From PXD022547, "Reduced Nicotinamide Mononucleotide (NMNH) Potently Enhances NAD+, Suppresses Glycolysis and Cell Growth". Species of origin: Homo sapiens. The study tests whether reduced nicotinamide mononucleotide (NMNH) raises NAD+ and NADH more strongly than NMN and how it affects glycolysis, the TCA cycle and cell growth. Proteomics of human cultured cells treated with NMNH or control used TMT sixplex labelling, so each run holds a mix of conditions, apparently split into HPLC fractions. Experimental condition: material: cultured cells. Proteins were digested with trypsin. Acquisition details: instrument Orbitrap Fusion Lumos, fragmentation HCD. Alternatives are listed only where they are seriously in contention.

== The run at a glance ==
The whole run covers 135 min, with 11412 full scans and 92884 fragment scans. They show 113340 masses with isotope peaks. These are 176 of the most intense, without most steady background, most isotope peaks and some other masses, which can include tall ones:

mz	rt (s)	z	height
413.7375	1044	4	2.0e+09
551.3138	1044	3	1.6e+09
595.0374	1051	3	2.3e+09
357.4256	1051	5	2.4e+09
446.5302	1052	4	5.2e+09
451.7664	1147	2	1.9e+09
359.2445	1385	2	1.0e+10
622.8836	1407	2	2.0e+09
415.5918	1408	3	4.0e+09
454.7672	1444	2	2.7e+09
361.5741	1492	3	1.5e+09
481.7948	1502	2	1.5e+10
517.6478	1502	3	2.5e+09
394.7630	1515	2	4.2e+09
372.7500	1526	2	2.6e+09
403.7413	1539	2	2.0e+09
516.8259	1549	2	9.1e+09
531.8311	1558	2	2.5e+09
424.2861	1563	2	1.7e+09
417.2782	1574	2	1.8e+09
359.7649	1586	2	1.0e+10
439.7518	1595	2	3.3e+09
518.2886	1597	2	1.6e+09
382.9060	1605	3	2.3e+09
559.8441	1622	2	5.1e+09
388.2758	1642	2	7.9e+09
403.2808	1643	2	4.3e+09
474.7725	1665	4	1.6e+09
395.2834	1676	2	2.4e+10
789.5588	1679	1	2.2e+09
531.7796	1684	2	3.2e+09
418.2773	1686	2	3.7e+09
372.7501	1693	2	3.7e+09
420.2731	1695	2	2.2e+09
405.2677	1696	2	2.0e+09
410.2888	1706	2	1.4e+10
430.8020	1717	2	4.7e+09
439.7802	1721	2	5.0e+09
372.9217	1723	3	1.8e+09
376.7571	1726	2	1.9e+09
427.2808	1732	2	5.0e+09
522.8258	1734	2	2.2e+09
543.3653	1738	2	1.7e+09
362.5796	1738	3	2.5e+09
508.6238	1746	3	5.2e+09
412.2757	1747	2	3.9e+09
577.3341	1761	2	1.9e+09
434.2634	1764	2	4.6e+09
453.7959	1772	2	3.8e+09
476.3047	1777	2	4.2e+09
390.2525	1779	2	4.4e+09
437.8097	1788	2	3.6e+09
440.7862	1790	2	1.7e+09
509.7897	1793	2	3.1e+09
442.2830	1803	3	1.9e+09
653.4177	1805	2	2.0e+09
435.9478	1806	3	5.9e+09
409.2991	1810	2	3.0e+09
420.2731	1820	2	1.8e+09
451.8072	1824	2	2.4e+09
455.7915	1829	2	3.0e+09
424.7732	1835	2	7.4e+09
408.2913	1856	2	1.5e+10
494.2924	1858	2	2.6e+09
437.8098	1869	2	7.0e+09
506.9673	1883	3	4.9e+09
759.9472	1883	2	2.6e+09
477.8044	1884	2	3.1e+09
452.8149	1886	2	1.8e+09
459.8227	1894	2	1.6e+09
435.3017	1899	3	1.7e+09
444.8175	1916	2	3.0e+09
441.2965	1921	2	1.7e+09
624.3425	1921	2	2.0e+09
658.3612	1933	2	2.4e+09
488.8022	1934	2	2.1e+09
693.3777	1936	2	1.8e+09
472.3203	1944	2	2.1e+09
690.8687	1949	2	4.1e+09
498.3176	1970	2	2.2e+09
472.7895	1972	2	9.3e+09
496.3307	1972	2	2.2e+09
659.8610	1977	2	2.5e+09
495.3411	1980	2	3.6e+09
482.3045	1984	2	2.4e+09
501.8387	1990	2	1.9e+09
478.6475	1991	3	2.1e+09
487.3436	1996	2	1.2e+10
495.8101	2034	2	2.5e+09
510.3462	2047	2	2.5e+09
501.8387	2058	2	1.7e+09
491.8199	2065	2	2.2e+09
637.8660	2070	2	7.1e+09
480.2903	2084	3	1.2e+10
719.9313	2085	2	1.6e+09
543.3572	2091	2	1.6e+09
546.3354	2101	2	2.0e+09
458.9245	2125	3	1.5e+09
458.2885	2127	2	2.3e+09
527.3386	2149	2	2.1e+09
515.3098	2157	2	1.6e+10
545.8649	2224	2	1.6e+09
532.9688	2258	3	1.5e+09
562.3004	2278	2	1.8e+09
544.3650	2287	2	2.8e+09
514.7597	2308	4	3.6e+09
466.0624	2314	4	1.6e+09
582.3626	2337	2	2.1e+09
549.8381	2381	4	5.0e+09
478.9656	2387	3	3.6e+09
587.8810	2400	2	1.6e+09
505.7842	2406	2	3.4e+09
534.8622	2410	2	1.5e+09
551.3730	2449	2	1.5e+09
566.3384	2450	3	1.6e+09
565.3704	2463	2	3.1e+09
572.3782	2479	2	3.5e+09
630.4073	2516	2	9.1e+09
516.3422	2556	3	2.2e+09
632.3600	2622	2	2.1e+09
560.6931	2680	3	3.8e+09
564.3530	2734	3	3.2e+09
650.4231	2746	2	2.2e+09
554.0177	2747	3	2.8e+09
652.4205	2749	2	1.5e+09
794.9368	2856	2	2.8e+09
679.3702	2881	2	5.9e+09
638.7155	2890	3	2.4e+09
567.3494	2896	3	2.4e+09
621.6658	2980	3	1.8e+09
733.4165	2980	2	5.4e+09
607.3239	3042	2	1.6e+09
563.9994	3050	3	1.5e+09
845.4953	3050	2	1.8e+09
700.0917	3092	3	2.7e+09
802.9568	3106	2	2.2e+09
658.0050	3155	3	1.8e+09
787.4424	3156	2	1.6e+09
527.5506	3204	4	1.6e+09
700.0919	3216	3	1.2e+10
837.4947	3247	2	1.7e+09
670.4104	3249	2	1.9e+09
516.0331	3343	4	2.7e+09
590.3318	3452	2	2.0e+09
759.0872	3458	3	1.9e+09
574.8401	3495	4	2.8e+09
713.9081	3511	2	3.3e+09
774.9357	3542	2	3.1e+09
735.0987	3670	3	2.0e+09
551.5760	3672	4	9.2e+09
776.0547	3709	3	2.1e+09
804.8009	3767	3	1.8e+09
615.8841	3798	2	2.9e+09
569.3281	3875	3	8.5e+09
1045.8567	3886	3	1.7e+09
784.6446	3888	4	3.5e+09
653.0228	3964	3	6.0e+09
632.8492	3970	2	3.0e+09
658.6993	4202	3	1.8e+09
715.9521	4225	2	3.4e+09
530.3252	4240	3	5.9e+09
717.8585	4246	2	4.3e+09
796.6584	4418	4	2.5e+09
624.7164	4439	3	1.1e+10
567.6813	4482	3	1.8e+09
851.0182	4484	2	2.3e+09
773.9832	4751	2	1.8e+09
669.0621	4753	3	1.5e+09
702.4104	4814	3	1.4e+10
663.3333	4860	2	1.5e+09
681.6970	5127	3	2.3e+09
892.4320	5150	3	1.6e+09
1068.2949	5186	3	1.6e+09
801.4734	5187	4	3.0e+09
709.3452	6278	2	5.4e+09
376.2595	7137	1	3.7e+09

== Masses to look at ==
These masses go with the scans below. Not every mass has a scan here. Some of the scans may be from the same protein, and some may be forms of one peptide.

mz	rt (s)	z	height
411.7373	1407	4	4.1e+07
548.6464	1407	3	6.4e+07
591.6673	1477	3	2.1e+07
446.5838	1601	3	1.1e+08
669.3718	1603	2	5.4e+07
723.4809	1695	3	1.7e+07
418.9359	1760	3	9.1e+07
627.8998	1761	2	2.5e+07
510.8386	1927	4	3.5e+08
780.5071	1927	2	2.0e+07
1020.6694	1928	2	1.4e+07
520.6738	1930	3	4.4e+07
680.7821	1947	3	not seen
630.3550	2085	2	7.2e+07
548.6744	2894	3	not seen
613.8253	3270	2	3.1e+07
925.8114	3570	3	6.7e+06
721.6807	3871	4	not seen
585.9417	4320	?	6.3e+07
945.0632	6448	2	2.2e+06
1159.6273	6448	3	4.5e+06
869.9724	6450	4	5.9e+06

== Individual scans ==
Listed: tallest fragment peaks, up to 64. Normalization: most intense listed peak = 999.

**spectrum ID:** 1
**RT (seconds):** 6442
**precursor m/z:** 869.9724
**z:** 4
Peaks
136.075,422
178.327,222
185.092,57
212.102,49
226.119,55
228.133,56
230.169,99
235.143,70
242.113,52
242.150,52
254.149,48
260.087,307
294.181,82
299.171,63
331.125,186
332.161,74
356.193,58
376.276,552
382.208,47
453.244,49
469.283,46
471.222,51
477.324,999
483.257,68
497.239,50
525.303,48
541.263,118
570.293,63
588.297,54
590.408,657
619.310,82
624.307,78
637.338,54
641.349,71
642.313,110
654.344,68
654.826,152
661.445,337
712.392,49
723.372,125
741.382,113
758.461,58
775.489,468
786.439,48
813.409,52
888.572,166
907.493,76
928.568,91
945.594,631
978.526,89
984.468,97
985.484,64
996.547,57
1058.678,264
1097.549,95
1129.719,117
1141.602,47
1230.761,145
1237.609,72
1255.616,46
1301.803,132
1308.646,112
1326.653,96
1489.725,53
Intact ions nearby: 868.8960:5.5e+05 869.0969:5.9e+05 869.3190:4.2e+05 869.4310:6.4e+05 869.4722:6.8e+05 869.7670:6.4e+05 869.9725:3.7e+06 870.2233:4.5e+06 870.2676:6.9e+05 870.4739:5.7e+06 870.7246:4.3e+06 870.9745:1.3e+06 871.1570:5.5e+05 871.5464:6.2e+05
Shortlist:
  SGDAPLTVNELGTAYVSATTGAVATALGLNALTK[+229.1629] (near certain)
Source protein: Sideroflexin-1 (SFXN1, Q9H9B4)
Annotation:
136.075	imm. Y
228.133	internal LN
230.169	whole tag
242.150	internal AVA
260.087	b_3+
299.171	internal LNA
331.125	b_4+
356.193	internal GLNA
376.276	y_1+
477.324	y_2+
525.303	internal PLTVN
541.263	b_6+
590.408	y_3+
624.307	b_7-H2O+
642.313	b_7+
654.344	internal PLTVNE
661.445	y_4+
723.372	b_8-H2O+
741.382	b_8+
758.461	y_5-NH3+
775.489	y_5+
888.572	y_6+
928.568	y_7-NH3+
945.594	y_7+
984.468	b_10+
1058.678	y_8+
1097.549	b_11+
1129.719	y_9+
1230.761	y_10+
1237.609	b_13-H2O+
1255.616	b_13+
1301.803	y_11+
1308.646	b_14-H2O+
1326.653	b_14+
1489.725	b_15+

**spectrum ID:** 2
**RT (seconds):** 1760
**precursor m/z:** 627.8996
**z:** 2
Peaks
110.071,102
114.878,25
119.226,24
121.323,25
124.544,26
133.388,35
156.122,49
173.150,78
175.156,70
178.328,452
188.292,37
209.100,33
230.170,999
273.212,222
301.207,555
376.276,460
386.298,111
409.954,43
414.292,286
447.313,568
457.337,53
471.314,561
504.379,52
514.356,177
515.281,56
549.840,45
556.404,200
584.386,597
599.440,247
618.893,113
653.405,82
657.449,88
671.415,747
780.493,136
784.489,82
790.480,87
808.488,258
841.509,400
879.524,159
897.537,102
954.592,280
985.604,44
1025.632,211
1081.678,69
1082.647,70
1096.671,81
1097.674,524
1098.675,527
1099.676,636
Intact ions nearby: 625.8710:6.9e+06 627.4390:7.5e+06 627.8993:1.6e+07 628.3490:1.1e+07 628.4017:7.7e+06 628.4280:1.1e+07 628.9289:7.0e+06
Shortlist:
  [+229.1629]-ALGISHAK[+229.1629] (near certain)
Source protein: ATP-dependent RNA helicase DHX30 (DHX30, Q7L2E3)
Annotation:
110.071	imm. H
230.170	whole tag
273.212	a_1+
301.207	b_1+
376.276	y_1+
386.298	a_2+
414.292	b_2+
447.313	y_2+
471.314	b_3+
618.893	precursor-H2O++
780.493	a_6+
784.489	y_5+
790.480	b_6-H2O+
808.488	b_6+
841.509	y_6+
879.524	b_7+
954.592	y_7+

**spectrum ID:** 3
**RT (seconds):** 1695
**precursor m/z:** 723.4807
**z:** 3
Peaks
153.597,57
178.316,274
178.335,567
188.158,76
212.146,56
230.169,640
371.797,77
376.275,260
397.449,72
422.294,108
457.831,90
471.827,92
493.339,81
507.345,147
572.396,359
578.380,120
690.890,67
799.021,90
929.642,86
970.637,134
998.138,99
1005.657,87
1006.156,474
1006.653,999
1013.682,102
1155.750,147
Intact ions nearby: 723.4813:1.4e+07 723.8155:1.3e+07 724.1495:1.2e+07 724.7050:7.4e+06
Shortlist:
  [+229.1629]-KK[+229.1629]QVAPEK[+229.1629]PVK[+229.1629] (toss-up)
  K[+229.1629]K[+229.1629]QVAPEK[+229.1629]PVK[+229.1629] (long shot)
The peaks do not settle the modification site.
Source protein: Activated RNA polymerase II transcriptional coactivator p15 (SUB1, P53999)
Annotation (first sequence):
230.169	whole tag
376.275	y_1+
422.294	b_3++
471.827	b_4++
507.345	b_5++
572.396	y_3+
578.380	y_6++
799.021	b_8++
1013.682	b_5+
1155.750	y_6+

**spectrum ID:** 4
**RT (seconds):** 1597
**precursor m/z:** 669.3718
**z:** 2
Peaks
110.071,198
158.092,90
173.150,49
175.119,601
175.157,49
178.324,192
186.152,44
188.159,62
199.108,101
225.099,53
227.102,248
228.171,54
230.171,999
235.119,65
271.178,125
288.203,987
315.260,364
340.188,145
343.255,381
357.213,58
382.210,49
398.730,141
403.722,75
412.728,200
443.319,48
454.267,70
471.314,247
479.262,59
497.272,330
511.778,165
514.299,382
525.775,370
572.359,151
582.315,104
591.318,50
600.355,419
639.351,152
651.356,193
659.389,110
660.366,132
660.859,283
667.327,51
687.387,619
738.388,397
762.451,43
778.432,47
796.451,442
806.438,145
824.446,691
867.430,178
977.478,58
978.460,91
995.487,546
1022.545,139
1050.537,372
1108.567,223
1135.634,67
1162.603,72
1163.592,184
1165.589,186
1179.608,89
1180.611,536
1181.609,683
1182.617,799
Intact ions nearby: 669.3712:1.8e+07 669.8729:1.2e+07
Shortlist:
  [+229.1629]-IQESHPELR (near certain)
Source protein: Sideroflexin-1 (SFXN1, Q9H9B4)
Annotation:
110.071	imm. H
158.092	y_1-NH3+
175.119	y_1+
199.108	internal PE-CO
225.099	internal SH
227.102	internal PE
230.171	whole tag
235.119	internal HP
271.178	y_2-NH3+
288.203	y_2+
315.260	a_1+
340.188	internal PEL
343.255	b_1+
403.722	b_5-H2O++
412.728	b_5++
443.319	a_2+
471.314	b_2+
497.272	y_4-NH3+
514.299	y_4+
525.775	b_7++
572.359	a_3+
582.315	b_8++
600.355	b_3+
651.356	y_5+
659.389	a_4+
660.366	precursor-H2O++
660.859	precursor-NH3++
687.387	b_4+
738.388	y_6+
796.451	a_5+
806.438	b_5-H2O+
824.446	b_5+
867.430	y_7+
977.478	y_8-H2O+
978.460	y_8-NH3+
995.487	y_8+
1022.545	a_7+
1050.537	b_7+

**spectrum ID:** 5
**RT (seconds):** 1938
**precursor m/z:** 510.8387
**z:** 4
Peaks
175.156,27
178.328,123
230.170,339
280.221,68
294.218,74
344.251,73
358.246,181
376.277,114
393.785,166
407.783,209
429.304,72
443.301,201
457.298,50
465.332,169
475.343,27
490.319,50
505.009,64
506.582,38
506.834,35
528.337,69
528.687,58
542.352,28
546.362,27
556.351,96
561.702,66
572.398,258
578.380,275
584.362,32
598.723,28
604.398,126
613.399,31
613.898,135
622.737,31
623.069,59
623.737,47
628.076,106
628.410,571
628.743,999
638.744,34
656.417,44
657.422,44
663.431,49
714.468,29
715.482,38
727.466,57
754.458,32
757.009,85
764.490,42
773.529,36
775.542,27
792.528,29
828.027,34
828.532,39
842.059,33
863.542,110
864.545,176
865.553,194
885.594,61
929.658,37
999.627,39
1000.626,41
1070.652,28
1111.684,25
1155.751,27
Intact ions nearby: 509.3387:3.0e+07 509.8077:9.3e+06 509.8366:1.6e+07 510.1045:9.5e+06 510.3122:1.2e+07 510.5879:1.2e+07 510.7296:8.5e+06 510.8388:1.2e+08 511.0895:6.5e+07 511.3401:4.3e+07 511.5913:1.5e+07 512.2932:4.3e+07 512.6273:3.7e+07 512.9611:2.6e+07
Shortlist:
  [+229.1629]-K[+229.1629]QVAPEK[+229.1629]PVK[+229.1629] (near certain)
Source protein: Activated RNA polymerase II transcriptional coactivator p15 (SUB1, P53999)
Annotation:
230.170	whole tag
294.218	b_1++
358.246	b_2++
376.277	y_1+
407.783	b_3++
443.301	b_4++
465.332	y_4++
475.343	y_2+
490.319	b_7+++
506.582	precursor-NH3++++
506.834	precursor-NH3++++ isotope
556.351	b_6++
572.398	y_3+
578.380	y_6++
584.362	internal PEK[+229.1629]
613.898	y_7++
663.431	y_8++
715.482	b_2+
727.466	y_9++
885.594	b_4+
929.658	y_4+
1111.684	b_6+
1155.751	y_6+

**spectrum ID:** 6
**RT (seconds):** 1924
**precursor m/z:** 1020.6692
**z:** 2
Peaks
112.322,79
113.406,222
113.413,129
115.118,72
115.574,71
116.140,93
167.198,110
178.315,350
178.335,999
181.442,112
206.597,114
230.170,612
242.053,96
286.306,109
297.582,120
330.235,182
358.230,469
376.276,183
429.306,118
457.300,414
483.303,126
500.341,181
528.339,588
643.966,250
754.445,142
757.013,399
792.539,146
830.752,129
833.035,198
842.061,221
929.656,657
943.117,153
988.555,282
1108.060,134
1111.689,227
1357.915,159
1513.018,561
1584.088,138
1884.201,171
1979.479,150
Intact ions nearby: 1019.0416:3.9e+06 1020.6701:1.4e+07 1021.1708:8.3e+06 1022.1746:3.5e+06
Shortlist:
  [+229.1629]-QVAPEK[+229.1629]PVK[+229.1629]K[+229.1629] (near certain)
Source protein: Activated RNA polymerase II transcriptional coactivator p15 (SUB1, P53999)
Annotation:
230.170	whole tag
330.235	a_1+
358.230	b_1+
376.276	y_1+
429.306	a_2+
457.300	b_2+
500.341	a_3+
528.339	b_3+
643.966	y_5++
754.445	b_5+
757.013	y_7++
792.539	y_8++
833.035	b_9++
842.061	y_9++
929.656	y_4+
1111.689	b_6+
1513.018	y_7+

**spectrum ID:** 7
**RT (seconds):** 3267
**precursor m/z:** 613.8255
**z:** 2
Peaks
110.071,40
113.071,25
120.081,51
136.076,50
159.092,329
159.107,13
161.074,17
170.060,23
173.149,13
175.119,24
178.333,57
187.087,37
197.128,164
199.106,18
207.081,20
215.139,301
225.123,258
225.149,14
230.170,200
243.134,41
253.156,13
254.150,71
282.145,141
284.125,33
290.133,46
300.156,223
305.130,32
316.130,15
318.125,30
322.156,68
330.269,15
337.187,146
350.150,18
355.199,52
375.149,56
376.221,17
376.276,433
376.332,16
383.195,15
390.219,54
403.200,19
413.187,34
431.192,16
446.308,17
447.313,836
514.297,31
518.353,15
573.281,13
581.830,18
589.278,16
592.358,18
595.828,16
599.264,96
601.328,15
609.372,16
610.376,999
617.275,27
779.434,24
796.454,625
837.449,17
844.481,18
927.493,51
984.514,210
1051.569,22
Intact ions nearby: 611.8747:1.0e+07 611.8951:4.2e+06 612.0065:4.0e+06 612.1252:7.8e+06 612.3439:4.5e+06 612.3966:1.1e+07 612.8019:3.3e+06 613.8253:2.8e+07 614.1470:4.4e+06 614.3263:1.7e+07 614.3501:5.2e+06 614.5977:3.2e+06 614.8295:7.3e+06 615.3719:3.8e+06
Shortlist:
  EIGMWYAK[+229.1629] (near certain)
Source protein: ATP-dependent DNA/RNA helicase DHX36 (DHX36, Q9H2U1)
Annotation:
136.076	imm. Y
159.092	imm. W
215.139	a_2+
225.123	b_2-H2O+
230.170	whole tag
243.134	b_2+
282.145	b_3-H2O+
290.133	internal MW-CO
300.156	b_3+
318.125	internal MW
322.156	internal WY-CO
350.150	internal WY
375.149	internal GMW
376.276	y_1+
390.219	y_4-NH3++
403.200	a_4+
413.187	b_4-H2O+
431.192	b_4+
447.313	y_2+
589.278	a_5+
599.264	b_5-H2O+
610.376	y_3+
617.275	b_5+
779.434	y_4-NH3+
796.454	y_4+
927.493	y_5+
984.514	y_6+

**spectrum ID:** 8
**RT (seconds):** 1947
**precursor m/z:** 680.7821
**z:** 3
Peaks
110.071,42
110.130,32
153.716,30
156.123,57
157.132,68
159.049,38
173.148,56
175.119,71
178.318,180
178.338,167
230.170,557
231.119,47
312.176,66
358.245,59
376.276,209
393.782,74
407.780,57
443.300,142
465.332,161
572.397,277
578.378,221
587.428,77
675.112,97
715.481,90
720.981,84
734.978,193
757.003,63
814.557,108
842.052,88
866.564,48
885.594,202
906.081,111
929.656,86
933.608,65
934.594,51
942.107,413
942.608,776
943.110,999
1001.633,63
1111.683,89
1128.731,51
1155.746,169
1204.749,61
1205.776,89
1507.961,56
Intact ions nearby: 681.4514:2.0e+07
The same neutral mass as scan 5, at another charge and at about the same time. Shared peaks include that scan's b_4++, b_6+, y_1+, y_3+, y_4+, y_4++, y_6+ and y_6++.
Shortlist:
  [+229.1629]-K[+229.1629]QVAPEK[+229.1629]PVK[+229.1629] (near certain)
Source protein: Activated RNA polymerase II transcriptional coactivator p15 (SUB1, P53999)
Annotation:
230.170	whole tag
358.245	b_2++
376.276	y_1+
407.780	b_3++
443.300	b_4++
465.332	y_4++
572.397	y_3+
578.378	y_6++
587.428	b_1+
675.112	precursor-NH3+++
715.481	b_2+
734.978	b_7++
814.557	b_3+
885.594	b_4+
929.656	y_4+
1111.683	b_6+
1155.746	y_6+

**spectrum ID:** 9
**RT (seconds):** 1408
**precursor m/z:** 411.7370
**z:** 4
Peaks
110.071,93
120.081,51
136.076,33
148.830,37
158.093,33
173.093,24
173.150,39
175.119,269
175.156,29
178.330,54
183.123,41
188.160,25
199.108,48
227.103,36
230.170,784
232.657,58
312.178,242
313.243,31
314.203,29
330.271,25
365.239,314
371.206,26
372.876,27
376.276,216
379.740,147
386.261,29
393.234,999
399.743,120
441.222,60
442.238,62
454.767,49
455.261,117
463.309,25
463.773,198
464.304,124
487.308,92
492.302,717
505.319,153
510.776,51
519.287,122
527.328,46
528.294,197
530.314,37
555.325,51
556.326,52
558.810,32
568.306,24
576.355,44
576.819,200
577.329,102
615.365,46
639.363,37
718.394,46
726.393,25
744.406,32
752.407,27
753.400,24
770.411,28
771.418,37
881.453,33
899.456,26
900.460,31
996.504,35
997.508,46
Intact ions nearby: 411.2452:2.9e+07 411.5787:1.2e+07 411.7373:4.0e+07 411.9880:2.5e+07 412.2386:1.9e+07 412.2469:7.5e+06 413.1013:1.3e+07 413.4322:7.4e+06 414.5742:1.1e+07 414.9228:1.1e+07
Shortlist:
  [+229.1629]-YVPEQK[+229.1629]EHR (near certain)
Source protein: ATP-dependent DNA/RNA helicase DHX36 (DHX36, Q9H2U1)
Annotation:
110.071	imm. H
136.076	imm. Y
158.093	y_1-NH3+
175.119	y_1+
199.108	internal PE-CO
227.103	internal PE
230.170	whole tag
312.178	y_2+
365.239	a_1+
393.234	b_1+
399.743	y_4++
441.222	y_3+
454.767	y_5-H2O++
455.261	y_5-NH3++
463.773	y_5++
464.304	a_2+
487.308	internal K[+229.1629]E
492.302	b_2+
519.287	y_6-H2O++
528.294	y_6++
568.306	y_7-NH3++
576.819	y_7++
615.365	internal EQK[+229.1629]
718.394	b_4+
744.406	internal EQK[+229.1629]E

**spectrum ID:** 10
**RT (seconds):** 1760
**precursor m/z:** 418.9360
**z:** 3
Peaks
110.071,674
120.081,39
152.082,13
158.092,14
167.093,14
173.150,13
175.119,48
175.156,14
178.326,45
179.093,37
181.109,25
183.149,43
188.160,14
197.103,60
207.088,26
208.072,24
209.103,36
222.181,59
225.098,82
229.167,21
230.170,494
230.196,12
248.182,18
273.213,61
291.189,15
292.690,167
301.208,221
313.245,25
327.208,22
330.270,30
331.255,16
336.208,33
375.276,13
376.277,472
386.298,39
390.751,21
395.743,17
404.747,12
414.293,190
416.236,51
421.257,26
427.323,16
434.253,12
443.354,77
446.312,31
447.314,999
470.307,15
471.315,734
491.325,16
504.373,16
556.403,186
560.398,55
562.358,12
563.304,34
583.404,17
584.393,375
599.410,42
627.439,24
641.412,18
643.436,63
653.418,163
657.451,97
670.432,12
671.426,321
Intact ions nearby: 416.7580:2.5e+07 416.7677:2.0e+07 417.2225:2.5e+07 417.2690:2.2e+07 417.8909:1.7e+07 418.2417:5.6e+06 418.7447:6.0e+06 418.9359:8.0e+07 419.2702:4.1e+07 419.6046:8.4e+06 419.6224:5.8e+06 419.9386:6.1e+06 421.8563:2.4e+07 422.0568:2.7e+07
Same neutral mass as scan 2, in a different charge state and at about the same time. Recurring here: scan 2's b_1+, b_2+, b_3+, y_1+ and y_2+.
Shortlist:
  [+229.1629]-ALGISHAK[+229.1629] (near certain)
Source protein: ATP-dependent RNA helicase DHX30 (DHX30, Q7L2E3)
Annotation:
110.071	imm. H
181.109	internal HA-CO
197.103	internal SH-CO
207.088	internal SH-H2O
209.103	internal HA
225.098	internal SH
230.170	whole tag
273.213	a_1+
292.690	y_3++
301.208	b_1+
336.208	y_4++
376.277	y_1+
386.298	a_2+
395.743	b_6-H2O++
404.747	b_6++
414.293	b_2+
421.257	y_6++
447.314	y_2+
471.315	b_3+
556.403	a_4+
584.393	b_4+
643.436	a_5+
653.418	b_5-H2O+
671.426	b_5+

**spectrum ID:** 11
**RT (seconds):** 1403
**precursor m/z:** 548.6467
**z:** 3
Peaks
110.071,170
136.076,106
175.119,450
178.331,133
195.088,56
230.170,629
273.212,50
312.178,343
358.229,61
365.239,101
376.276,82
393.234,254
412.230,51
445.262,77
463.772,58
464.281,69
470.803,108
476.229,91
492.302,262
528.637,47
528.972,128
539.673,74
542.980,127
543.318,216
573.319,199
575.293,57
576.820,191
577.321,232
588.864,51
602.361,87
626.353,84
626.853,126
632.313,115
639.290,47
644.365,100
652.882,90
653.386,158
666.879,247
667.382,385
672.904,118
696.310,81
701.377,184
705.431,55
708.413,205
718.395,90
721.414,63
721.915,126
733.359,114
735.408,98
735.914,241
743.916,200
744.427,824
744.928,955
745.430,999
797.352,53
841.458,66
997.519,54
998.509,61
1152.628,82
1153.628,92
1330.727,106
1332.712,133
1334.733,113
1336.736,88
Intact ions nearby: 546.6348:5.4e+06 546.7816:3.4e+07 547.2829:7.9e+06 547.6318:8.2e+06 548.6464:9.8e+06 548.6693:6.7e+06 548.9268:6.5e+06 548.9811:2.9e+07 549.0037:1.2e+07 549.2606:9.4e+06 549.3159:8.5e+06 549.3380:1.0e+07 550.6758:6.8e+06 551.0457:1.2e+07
Same neutral mass as scan 9, in a different charge state and at about the same time. Recurring here: that scan's b_1+, b_2+, b_4+, y_1+, y_2+, y_5++ and y_7++.
Shortlist:
  [+229.1629]-YVPEQK[+229.1629]EHR (near certain)
Source protein: ATP-dependent DNA/RNA helicase DHX36 (DHX36, Q9H2U1)
Annotation:
110.071	imm. H
136.076	imm. Y
175.119	y_1+
230.170	whole tag
312.178	y_2+
365.239	a_1+
393.234	b_1+
463.772	y_5++
492.302	b_2+
576.820	y_7++
577.321	y_7++ isotope
602.361	b_6++
626.353	y_8++
626.853	y_8++ isotope
666.879	b_7++
667.382	b_7++ isotope
718.395	b_4+
735.408	b_8++
841.458	internal PEQK[+229.1629]E
1152.628	y_7+
1153.628	y_7+ isotope

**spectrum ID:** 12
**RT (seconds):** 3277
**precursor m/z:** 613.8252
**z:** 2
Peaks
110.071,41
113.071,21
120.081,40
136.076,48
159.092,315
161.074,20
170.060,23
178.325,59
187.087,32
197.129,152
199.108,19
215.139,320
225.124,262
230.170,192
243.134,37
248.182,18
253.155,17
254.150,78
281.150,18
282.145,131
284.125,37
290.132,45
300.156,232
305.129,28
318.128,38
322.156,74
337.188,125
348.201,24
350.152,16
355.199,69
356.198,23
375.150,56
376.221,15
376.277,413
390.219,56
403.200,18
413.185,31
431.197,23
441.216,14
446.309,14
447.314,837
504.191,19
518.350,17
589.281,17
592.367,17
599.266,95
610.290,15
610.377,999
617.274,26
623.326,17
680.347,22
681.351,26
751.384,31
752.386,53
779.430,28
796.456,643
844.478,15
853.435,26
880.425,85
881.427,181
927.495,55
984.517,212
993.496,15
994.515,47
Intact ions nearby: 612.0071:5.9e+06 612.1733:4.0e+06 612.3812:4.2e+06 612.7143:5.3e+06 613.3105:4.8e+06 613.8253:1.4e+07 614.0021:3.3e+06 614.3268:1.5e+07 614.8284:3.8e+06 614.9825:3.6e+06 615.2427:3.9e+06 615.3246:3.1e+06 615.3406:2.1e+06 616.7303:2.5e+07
The same precursor as scan 7 and at about the same time. Recurring here: that scan's b_4+, b_5+, y_1+, y_2+, y_3+, y_4+, y_5+ and y_6+.
Shortlist:
  EIGMWYAK[+229.1629] (near certain)
Source protein: ATP-dependent DNA/RNA helicase DHX36 (DHX36, Q9H2U1)
Annotation:
136.076	imm. Y
159.092	imm. W
215.139	a_2+
225.124	b_2-H2O+
230.170	whole tag
243.134	b_2+
282.145	b_3-H2O+
290.132	internal MW-CO
300.156	b_3+
318.128	internal MW
322.156	internal WY-CO
350.152	internal WY
375.150	internal GMW
376.277	y_1+
390.219	y_4-NH3++
403.200	a_4+
413.185	b_4-H2O+
431.197	b_4+
447.314	y_2+
589.281	a_5+
592.367	y_3-H2O+
599.266	b_5-H2O+
610.377	y_3+
617.274	b_5+
779.430	y_4-NH3+
796.456	y_4+
927.495	y_5+
984.517	y_6+

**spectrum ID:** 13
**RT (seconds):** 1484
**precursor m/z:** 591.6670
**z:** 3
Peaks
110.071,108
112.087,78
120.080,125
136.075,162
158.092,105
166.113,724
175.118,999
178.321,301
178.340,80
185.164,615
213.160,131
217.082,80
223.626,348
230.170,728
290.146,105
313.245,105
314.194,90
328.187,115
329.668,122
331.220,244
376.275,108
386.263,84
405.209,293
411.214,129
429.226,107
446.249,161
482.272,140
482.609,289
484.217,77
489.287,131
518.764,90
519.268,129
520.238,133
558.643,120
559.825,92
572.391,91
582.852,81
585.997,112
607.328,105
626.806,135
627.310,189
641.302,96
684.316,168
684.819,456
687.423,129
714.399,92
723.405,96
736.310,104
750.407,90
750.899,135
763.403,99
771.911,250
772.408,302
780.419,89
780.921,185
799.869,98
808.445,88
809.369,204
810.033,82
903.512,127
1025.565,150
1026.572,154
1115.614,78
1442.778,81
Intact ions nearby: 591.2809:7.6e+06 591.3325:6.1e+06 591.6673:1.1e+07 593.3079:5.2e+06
Shortlist: no reliable match

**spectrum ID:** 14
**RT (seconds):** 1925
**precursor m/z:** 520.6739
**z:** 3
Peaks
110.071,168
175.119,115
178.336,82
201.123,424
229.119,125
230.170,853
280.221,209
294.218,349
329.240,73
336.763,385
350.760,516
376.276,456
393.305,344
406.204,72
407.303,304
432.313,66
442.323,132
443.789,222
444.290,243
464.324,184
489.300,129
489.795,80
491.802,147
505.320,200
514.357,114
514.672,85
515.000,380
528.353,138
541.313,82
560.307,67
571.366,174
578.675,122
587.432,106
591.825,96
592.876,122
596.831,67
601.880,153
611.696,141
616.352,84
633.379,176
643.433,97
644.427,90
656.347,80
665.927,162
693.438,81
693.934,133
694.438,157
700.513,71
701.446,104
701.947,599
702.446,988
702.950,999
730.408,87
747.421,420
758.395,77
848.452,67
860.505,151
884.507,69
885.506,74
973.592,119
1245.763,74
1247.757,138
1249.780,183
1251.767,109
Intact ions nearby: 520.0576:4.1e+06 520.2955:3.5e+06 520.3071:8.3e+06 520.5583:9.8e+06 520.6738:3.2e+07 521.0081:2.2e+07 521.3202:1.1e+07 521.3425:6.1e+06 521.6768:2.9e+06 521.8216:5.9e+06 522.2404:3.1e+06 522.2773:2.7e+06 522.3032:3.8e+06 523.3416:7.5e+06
Shortlist:
  [+229.1629]-K[+229.1629]LINQEK[+229.1629] (near certain)
Source protein: ATP-dependent DNA/RNA helicase DHX36 (DHX36, Q9H2U1)
Annotation:
230.170	whole tag
294.218	b_1++
350.760	b_2++
376.276	y_1+
407.303	b_3++
464.324	b_4++
505.320	y_2+
514.672	precursor-H2O+++
515.000	precursor-NH3+++
528.353	b_5++
587.432	b_1+
592.876	b_6++
616.352	y_3-NH3+
633.379	y_3+
700.513	b_2+
747.421	y_4+
860.505	y_5+
973.592	y_6+

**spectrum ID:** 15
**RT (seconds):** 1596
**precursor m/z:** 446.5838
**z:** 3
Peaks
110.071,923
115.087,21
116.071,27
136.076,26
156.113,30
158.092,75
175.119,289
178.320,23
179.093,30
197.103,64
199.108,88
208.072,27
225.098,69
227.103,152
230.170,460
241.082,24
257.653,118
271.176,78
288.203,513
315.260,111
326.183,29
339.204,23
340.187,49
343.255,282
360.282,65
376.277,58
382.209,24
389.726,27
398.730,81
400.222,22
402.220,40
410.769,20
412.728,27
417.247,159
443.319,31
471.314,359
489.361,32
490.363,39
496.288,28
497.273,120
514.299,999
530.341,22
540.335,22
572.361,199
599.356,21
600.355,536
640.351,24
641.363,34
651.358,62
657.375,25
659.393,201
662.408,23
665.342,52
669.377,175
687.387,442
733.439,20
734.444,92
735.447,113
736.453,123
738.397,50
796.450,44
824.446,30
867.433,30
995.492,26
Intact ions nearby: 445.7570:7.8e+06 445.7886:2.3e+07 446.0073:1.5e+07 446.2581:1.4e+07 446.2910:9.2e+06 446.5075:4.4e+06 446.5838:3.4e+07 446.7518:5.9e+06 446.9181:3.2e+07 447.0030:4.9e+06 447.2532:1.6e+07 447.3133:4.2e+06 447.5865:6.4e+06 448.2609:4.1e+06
The same neutral mass as scan 4, at another charge and at about the same time. Shared peaks include scan 4's b_5++, y_1+, y_2+, y_4+, y_5+, y_6+, y_7+ and y_8+.
Shortlist:
  [+229.1629]-IQESHPELR (near certain)
Source protein: Sideroflexin-1 (SFXN1, Q9H9B4)
Annotation:
110.071	imm. H
158.092	y_1-NH3+
175.119	y_1+
197.103	internal SH-CO
199.108	internal PE-CO
225.098	internal SH
227.103	internal PE
230.170	whole tag
257.653	y_4++
271.176	y_2-NH3+
288.203	y_2+
315.260	a_1+
326.183	y_5++
340.187	internal PEL
343.255	b_1+
400.222	y_3-NH3+
412.728	b_5++
417.247	y_3+
443.319	a_2+
471.314	b_2+
496.288	y_4-H2O+
497.273	y_4-NH3+
514.299	y_4+
572.361	a_3+
600.355	b_3+
651.358	y_5+
659.393	a_4+
669.377	b_4-H2O+
687.387	b_4+
738.397	y_6+
796.450	a_5+
824.446	b_5+
867.433	y_7+
995.492	y_8+

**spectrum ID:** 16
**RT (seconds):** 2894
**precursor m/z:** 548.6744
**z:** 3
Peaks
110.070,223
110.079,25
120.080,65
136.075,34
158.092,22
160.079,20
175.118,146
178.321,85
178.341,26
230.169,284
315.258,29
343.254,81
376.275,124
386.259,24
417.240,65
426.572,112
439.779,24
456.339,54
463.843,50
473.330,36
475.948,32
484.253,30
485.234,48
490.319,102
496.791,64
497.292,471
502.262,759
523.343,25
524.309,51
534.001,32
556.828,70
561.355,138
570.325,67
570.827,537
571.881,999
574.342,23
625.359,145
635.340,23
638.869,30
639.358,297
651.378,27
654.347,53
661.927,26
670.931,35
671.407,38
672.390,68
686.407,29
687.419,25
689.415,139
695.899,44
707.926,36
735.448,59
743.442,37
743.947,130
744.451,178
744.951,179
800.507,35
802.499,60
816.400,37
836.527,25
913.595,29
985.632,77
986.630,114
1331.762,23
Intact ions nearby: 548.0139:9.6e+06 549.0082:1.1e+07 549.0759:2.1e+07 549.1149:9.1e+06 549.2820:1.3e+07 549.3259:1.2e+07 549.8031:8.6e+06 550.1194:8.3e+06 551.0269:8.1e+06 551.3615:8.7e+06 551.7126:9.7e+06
Shortlist:
  [+229.1629]-LLLK[+229.1629]TDPTER (near certain)
Source protein: MAP kinase-activated protein kinase 3 (MAPKAPK3, Q16644)
Annotation:
158.092	y_1-NH3+
175.118	y_1+
230.169	whole tag
315.258	a_1+
343.254	b_1+
456.339	b_2+
463.843	b_4++
484.253	y_4-H2O+
485.234	y_4-NH3+
502.262	y_4+
571.881	b_6++
574.342	internal K[+229.1629]TD
651.378	y_9++
661.927	b_8-H2O++
670.931	b_8++
687.419	internal LK[+229.1629]TD
735.448	b_9++

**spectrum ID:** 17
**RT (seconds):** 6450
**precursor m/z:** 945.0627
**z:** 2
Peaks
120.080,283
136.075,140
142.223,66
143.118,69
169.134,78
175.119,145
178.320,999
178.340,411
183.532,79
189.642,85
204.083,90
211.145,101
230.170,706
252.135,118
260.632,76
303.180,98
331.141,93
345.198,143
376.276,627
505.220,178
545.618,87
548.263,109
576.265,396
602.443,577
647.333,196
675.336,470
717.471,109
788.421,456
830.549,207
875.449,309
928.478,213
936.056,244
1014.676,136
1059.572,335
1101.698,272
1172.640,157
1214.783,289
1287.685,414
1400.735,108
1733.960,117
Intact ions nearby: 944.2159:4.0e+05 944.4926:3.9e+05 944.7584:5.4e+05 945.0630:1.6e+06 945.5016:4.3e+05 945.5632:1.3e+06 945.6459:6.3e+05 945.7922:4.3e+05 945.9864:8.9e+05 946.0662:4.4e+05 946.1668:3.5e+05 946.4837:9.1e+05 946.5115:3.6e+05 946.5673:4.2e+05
Shortlist:
  [+229.1629]-DC[+57.0215]AVLSAIIDLIK[+229.1629] (near certain)
Source protein: ATP-dependent DNA/RNA helicase DHX36 (DHX36, Q9H2U1)
Annotation:
230.170	whole tag
331.141	internal C[+57.0215]AV
345.198	b_1+
376.276	y_1+
505.220	b_2+
548.263	a_3+
576.265	b_3+
602.443	y_3+
675.336	b_4+
717.471	y_4+
788.421	b_5+
830.549	y_5+
875.449	b_6+
928.478	b_7-H2O+
936.056	precursor-H2O++
1014.676	y_7+
1059.572	b_8+
1101.698	y_8+
1172.640	b_9+
1214.783	y_9+
1287.685	b_10+

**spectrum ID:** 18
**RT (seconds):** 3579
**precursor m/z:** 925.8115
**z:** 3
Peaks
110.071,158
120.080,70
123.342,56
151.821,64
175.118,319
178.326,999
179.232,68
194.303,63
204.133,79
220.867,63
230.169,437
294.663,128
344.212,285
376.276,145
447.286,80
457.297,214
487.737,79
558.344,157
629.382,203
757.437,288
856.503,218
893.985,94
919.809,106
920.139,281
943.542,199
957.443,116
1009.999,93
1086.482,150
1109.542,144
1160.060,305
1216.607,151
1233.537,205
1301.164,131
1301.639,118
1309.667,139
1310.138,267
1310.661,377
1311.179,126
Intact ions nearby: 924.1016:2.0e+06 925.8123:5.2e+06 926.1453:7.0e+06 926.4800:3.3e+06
Shortlist:
  [+229.1629]-NITAQVSIQNNLFEEQERQER (near certain)
Source protein: TRAF-type zinc finger domain-containing protein 1 (TRAFD1, O14545)
Annotation:
120.080	imm. F
175.118	y_1+
230.169	whole tag
294.663	y_4++
344.212	b_1+
457.297	b_2+
487.737	y_7++
558.344	b_3+
629.382	b_4+
757.437	b_5+
856.503	b_6+
919.809	precursor-H2O+++
920.139	precursor-NH3+++
943.542	b_7+
957.443	y_7-NH3+
1009.999	y_16++
1086.482	y_8-NH3+
1109.542	y_18++
1160.060	y_19++
1216.607	y_20++
1233.537	y_9-NH3+
1301.164	b_20++

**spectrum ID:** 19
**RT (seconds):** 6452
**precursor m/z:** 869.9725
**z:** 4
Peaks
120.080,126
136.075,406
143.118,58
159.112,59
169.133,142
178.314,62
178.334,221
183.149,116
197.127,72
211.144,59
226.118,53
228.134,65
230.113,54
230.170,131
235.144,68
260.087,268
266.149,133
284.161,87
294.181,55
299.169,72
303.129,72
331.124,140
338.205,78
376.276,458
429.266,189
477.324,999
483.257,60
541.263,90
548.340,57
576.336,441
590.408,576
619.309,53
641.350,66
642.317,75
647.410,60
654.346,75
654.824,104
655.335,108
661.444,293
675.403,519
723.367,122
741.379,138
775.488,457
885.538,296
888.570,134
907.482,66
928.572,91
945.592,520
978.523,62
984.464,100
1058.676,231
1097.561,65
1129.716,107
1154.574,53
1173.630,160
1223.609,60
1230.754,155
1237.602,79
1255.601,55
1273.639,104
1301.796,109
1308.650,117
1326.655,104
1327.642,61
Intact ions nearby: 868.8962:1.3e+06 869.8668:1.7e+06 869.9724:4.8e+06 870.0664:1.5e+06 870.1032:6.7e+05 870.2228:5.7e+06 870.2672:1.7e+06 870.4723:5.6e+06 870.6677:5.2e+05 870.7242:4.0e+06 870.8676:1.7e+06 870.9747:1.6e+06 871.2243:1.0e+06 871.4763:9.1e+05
Same precursor as scan 1 and at about the same time. The peaks in common include scan 1's y_4+, y_5+, y_6+, y_7+, y_8+, y_9+, y_10+ and y_11+.
Shortlist:
  SGDAPLTVNELGTAYVSATTGAVATALGLNALTK[+229.1629] (near certain)
Source protein: Sideroflexin-1 (SFXN1, Q9H9B4)
Annotation:
136.075	imm. Y
183.149	internal PL-CO
211.144	internal PL
228.134	internal LN
230.113	internal GTA
230.170	whole tag
260.087	b_3+
299.169	internal LNA
303.129	a_4+
331.124	b_4+
376.276	y_1+
477.324	y_2+
541.263	b_6+
590.408	y_3+
642.317	b_7+
654.346	internal PLTVNE
661.444	y_4+
723.367	b_8-H2O+
741.379	b_8+
775.488	y_5+
888.570	y_6+
928.572	y_7-NH3+
945.592	y_7+
984.464	b_10+
1058.676	y_8+
1129.716	y_9+
1154.574	b_12+
1230.754	y_10+
1237.602	b_13-H2O+
1301.796	y_11+
1308.650	b_14-H2O+
1326.655	b_14+

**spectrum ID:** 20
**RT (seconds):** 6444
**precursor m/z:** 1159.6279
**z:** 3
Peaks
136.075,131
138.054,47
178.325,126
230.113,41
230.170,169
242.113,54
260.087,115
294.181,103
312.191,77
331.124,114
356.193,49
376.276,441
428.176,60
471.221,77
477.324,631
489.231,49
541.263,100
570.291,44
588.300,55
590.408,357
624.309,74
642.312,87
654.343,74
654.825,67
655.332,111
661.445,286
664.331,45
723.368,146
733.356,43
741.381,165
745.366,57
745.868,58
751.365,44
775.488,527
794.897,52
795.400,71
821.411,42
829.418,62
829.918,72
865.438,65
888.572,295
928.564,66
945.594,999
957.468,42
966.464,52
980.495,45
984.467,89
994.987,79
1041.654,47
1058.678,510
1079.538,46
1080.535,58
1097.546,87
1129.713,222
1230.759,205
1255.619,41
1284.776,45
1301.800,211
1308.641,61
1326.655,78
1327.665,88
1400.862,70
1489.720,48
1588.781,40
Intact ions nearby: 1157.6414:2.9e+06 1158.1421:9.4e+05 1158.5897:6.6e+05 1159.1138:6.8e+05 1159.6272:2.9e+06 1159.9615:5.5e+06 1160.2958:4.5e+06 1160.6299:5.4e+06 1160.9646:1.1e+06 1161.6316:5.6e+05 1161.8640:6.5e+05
The same neutral mass as scan 19, in a different charge state and at about the same time. The peaks in common include scan 19's y_4+, y_5+, y_6+, y_7+, y_8+, y_9+, y_10+ and y_11+.
Shortlist:
  SGDAPLTVNELGTAYVSATTGAVATALGLNALTK[+229.1629] (near certain)
Source protein: Sideroflexin-1 (SFXN1, Q9H9B4)
Annotation:
136.075	imm. Y
230.113	internal GTA
230.170	whole tag
260.087	b_3+
294.181	internal PLT-H2O
312.191	internal PLT
331.124	b_4+
356.193	internal GLNA
376.276	y_1+
428.176	b_5+
477.324	y_2+
541.263	b_6+
590.408	y_3+
642.312	b_7+
654.343	internal PLTVNE
661.445	y_4+
723.368	b_8-H2O+
741.381	b_8+
775.488	y_5+
888.572	y_6+
928.564	y_7-NH3+
945.594	y_7+
966.464	b_10-H2O+
984.467	b_10+
1041.654	y_8-NH3+
1058.678	y_8+
1079.538	b_11-H2O+
1080.535	b_11-H2O+ isotope
1097.546	b_11+
1129.713	y_9+
1230.759	y_10+
1255.619	b_13+
1284.776	y_11-NH3+
1301.800	y_11+
1308.641	b_14-H2O+
1326.655	b_14+
1327.665	b_14+ isotope
1400.862	y_12+
1489.720	b_15+
1588.781	b_16+

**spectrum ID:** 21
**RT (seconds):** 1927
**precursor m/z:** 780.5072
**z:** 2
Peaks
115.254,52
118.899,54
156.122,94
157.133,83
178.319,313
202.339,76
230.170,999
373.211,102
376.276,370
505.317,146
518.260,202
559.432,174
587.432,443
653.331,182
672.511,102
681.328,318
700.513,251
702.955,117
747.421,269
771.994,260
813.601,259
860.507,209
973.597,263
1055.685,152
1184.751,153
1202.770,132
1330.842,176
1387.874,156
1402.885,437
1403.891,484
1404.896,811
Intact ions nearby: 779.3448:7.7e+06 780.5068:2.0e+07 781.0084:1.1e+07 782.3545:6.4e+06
Same neutral mass as scan 14, at another charge and at about the same time. Shared peaks include that scan's b_1+, b_2+, y_1+, y_2+, y_4+, y_5+ and y_6+.
Shortlist:
  [+229.1629]-K[+229.1629]LINQEK[+229.1629] (very likely)
Source protein: ATP-dependent DNA/RNA helicase DHX36 (DHX36, Q9H2U1)
Annotation:
230.170	whole tag
376.276	y_1+
505.317	y_2+
559.432	a_1+
587.432	b_1+
672.511	a_2+
700.513	b_2+
747.421	y_4+
771.994	precursor-NH3++
813.601	b_3+
860.507	y_5+
973.597	y_6+
1055.685	b_5+
1184.751	b_6+

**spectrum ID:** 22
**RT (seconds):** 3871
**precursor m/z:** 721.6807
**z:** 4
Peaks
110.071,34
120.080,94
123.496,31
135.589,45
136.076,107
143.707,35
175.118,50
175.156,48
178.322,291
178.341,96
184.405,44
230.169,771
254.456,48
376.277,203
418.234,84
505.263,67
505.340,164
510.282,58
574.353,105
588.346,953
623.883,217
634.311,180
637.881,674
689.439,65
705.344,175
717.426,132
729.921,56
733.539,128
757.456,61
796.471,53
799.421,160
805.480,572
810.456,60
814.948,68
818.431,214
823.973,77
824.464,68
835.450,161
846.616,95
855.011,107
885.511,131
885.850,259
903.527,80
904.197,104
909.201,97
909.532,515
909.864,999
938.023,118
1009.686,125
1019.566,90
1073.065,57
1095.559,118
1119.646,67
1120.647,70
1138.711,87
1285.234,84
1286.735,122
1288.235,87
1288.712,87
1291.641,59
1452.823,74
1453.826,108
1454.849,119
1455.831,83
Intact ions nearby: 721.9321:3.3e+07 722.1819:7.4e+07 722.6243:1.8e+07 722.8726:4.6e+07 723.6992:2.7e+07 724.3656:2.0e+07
Shortlist:
  [+229.1629]-GMSEALK[+229.1629]VPSSTVEYLK[+229.1629]K[+229.1629] (near certain)
Source protein: Mth938 domain-containing protein (AAMDC, Q9H7C9)
Annotation:
136.076	imm. Y
230.169	whole tag
376.277	y_1+
418.234	b_2+
505.263	b_3+
505.340	y_4++
588.346	b_7++
634.311	b_4+
637.881	b_8++
689.439	y_12+++
705.344	b_5+
717.426	precursor-NH3++++
729.921	b_10++
733.539	y_2+
796.471	y_10-H2O++
805.480	y_10++
814.948	b_12-H2O++
818.431	b_6+
823.973	b_12++
846.616	y_3+
855.011	y_11++
938.023	b_14++
1009.686	y_4+
1019.566	b_15++
1138.711	y_5+

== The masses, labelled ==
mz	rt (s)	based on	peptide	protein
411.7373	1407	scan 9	[+229.1629]-YVPEQK[+229.1629]EHR	DHX36
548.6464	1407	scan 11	[+229.1629]-YVPEQK[+229.1629]EHR	DHX36
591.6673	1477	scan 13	unlabelled	-
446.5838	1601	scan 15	[+229.1629]-IQESHPELR	SFXN1
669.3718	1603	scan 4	[+229.1629]-IQESHPELR	SFXN1
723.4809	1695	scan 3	[+229.1629]-KK[+229.1629]QVAPEK[+229.1629]PVK[+229.1629] (site uncertain)	SUB1
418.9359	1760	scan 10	[+229.1629]-ALGISHAK[+229.1629]	DHX30
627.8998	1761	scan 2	[+229.1629]-ALGISHAK[+229.1629]	DHX30
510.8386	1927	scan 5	[+229.1629]-K[+229.1629]QVAPEK[+229.1629]PVK[+229.1629]	SUB1
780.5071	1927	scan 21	[+229.1629]-K[+229.1629]LINQEK[+229.1629]	DHX36
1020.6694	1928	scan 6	[+229.1629]-QVAPEK[+229.1629]PVK[+229.1629]K[+229.1629]	SUB1
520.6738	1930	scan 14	[+229.1629]-K[+229.1629]LINQEK[+229.1629]	DHX36
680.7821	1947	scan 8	[+229.1629]-K[+229.1629]QVAPEK[+229.1629]PVK[+229.1629]	SUB1
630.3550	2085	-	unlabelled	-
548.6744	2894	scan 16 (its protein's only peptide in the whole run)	[+229.1629]-LLLK[+229.1629]TDPTER	MAPKAPK3 (rests on one peptide)
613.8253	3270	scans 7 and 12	EIGMWYAK[+229.1629]	DHX36
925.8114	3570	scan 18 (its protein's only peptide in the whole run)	[+229.1629]-NITAQVSIQNNLFEEQERQER	TRAFD1 (rests on one peptide)
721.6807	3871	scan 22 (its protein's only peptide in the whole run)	[+229.1629]-GMSEALK[+229.1629]VPSSTVEYLK[+229.1629]K[+229.1629]	AAMDC (rests on one peptide)
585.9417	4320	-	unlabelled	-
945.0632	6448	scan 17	[+229.1629]-DC[+57.0215]AVLSAIIDLIK[+229.1629]	DHX36
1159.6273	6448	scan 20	SGDAPLTVNELGTAYVSATTGAVATALGLNALTK[+229.1629]	SFXN1
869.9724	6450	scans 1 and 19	SGDAPLTVNELGTAYVSATTGAVATALGLNALTK[+229.1629]	SFXN1

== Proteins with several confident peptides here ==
- Scans 1, 4, 15, 19 and 20: 2 peptides of Sideroflexin-1 (SFXN1, Q9H9B4). These scans cover residues 137-170 and 306-314 of its 322 residues.
- Scans 3, 5, 6 and 8: 3 peptides of Activated RNA polymerase II transcriptional coactivator p15 (SUB1, P53999). These scans cover residues 28-39 of its 127 residues.
- Scans 7, 9, 11, 12, 14, 17 and 21: 4 peptides of ATP-dependent DNA/RNA helicase DHX36 (DHX36, Q9H2U1). These scans cover residues 61-68, 146-152, 407-415 and 976-988 of its 1008 residues.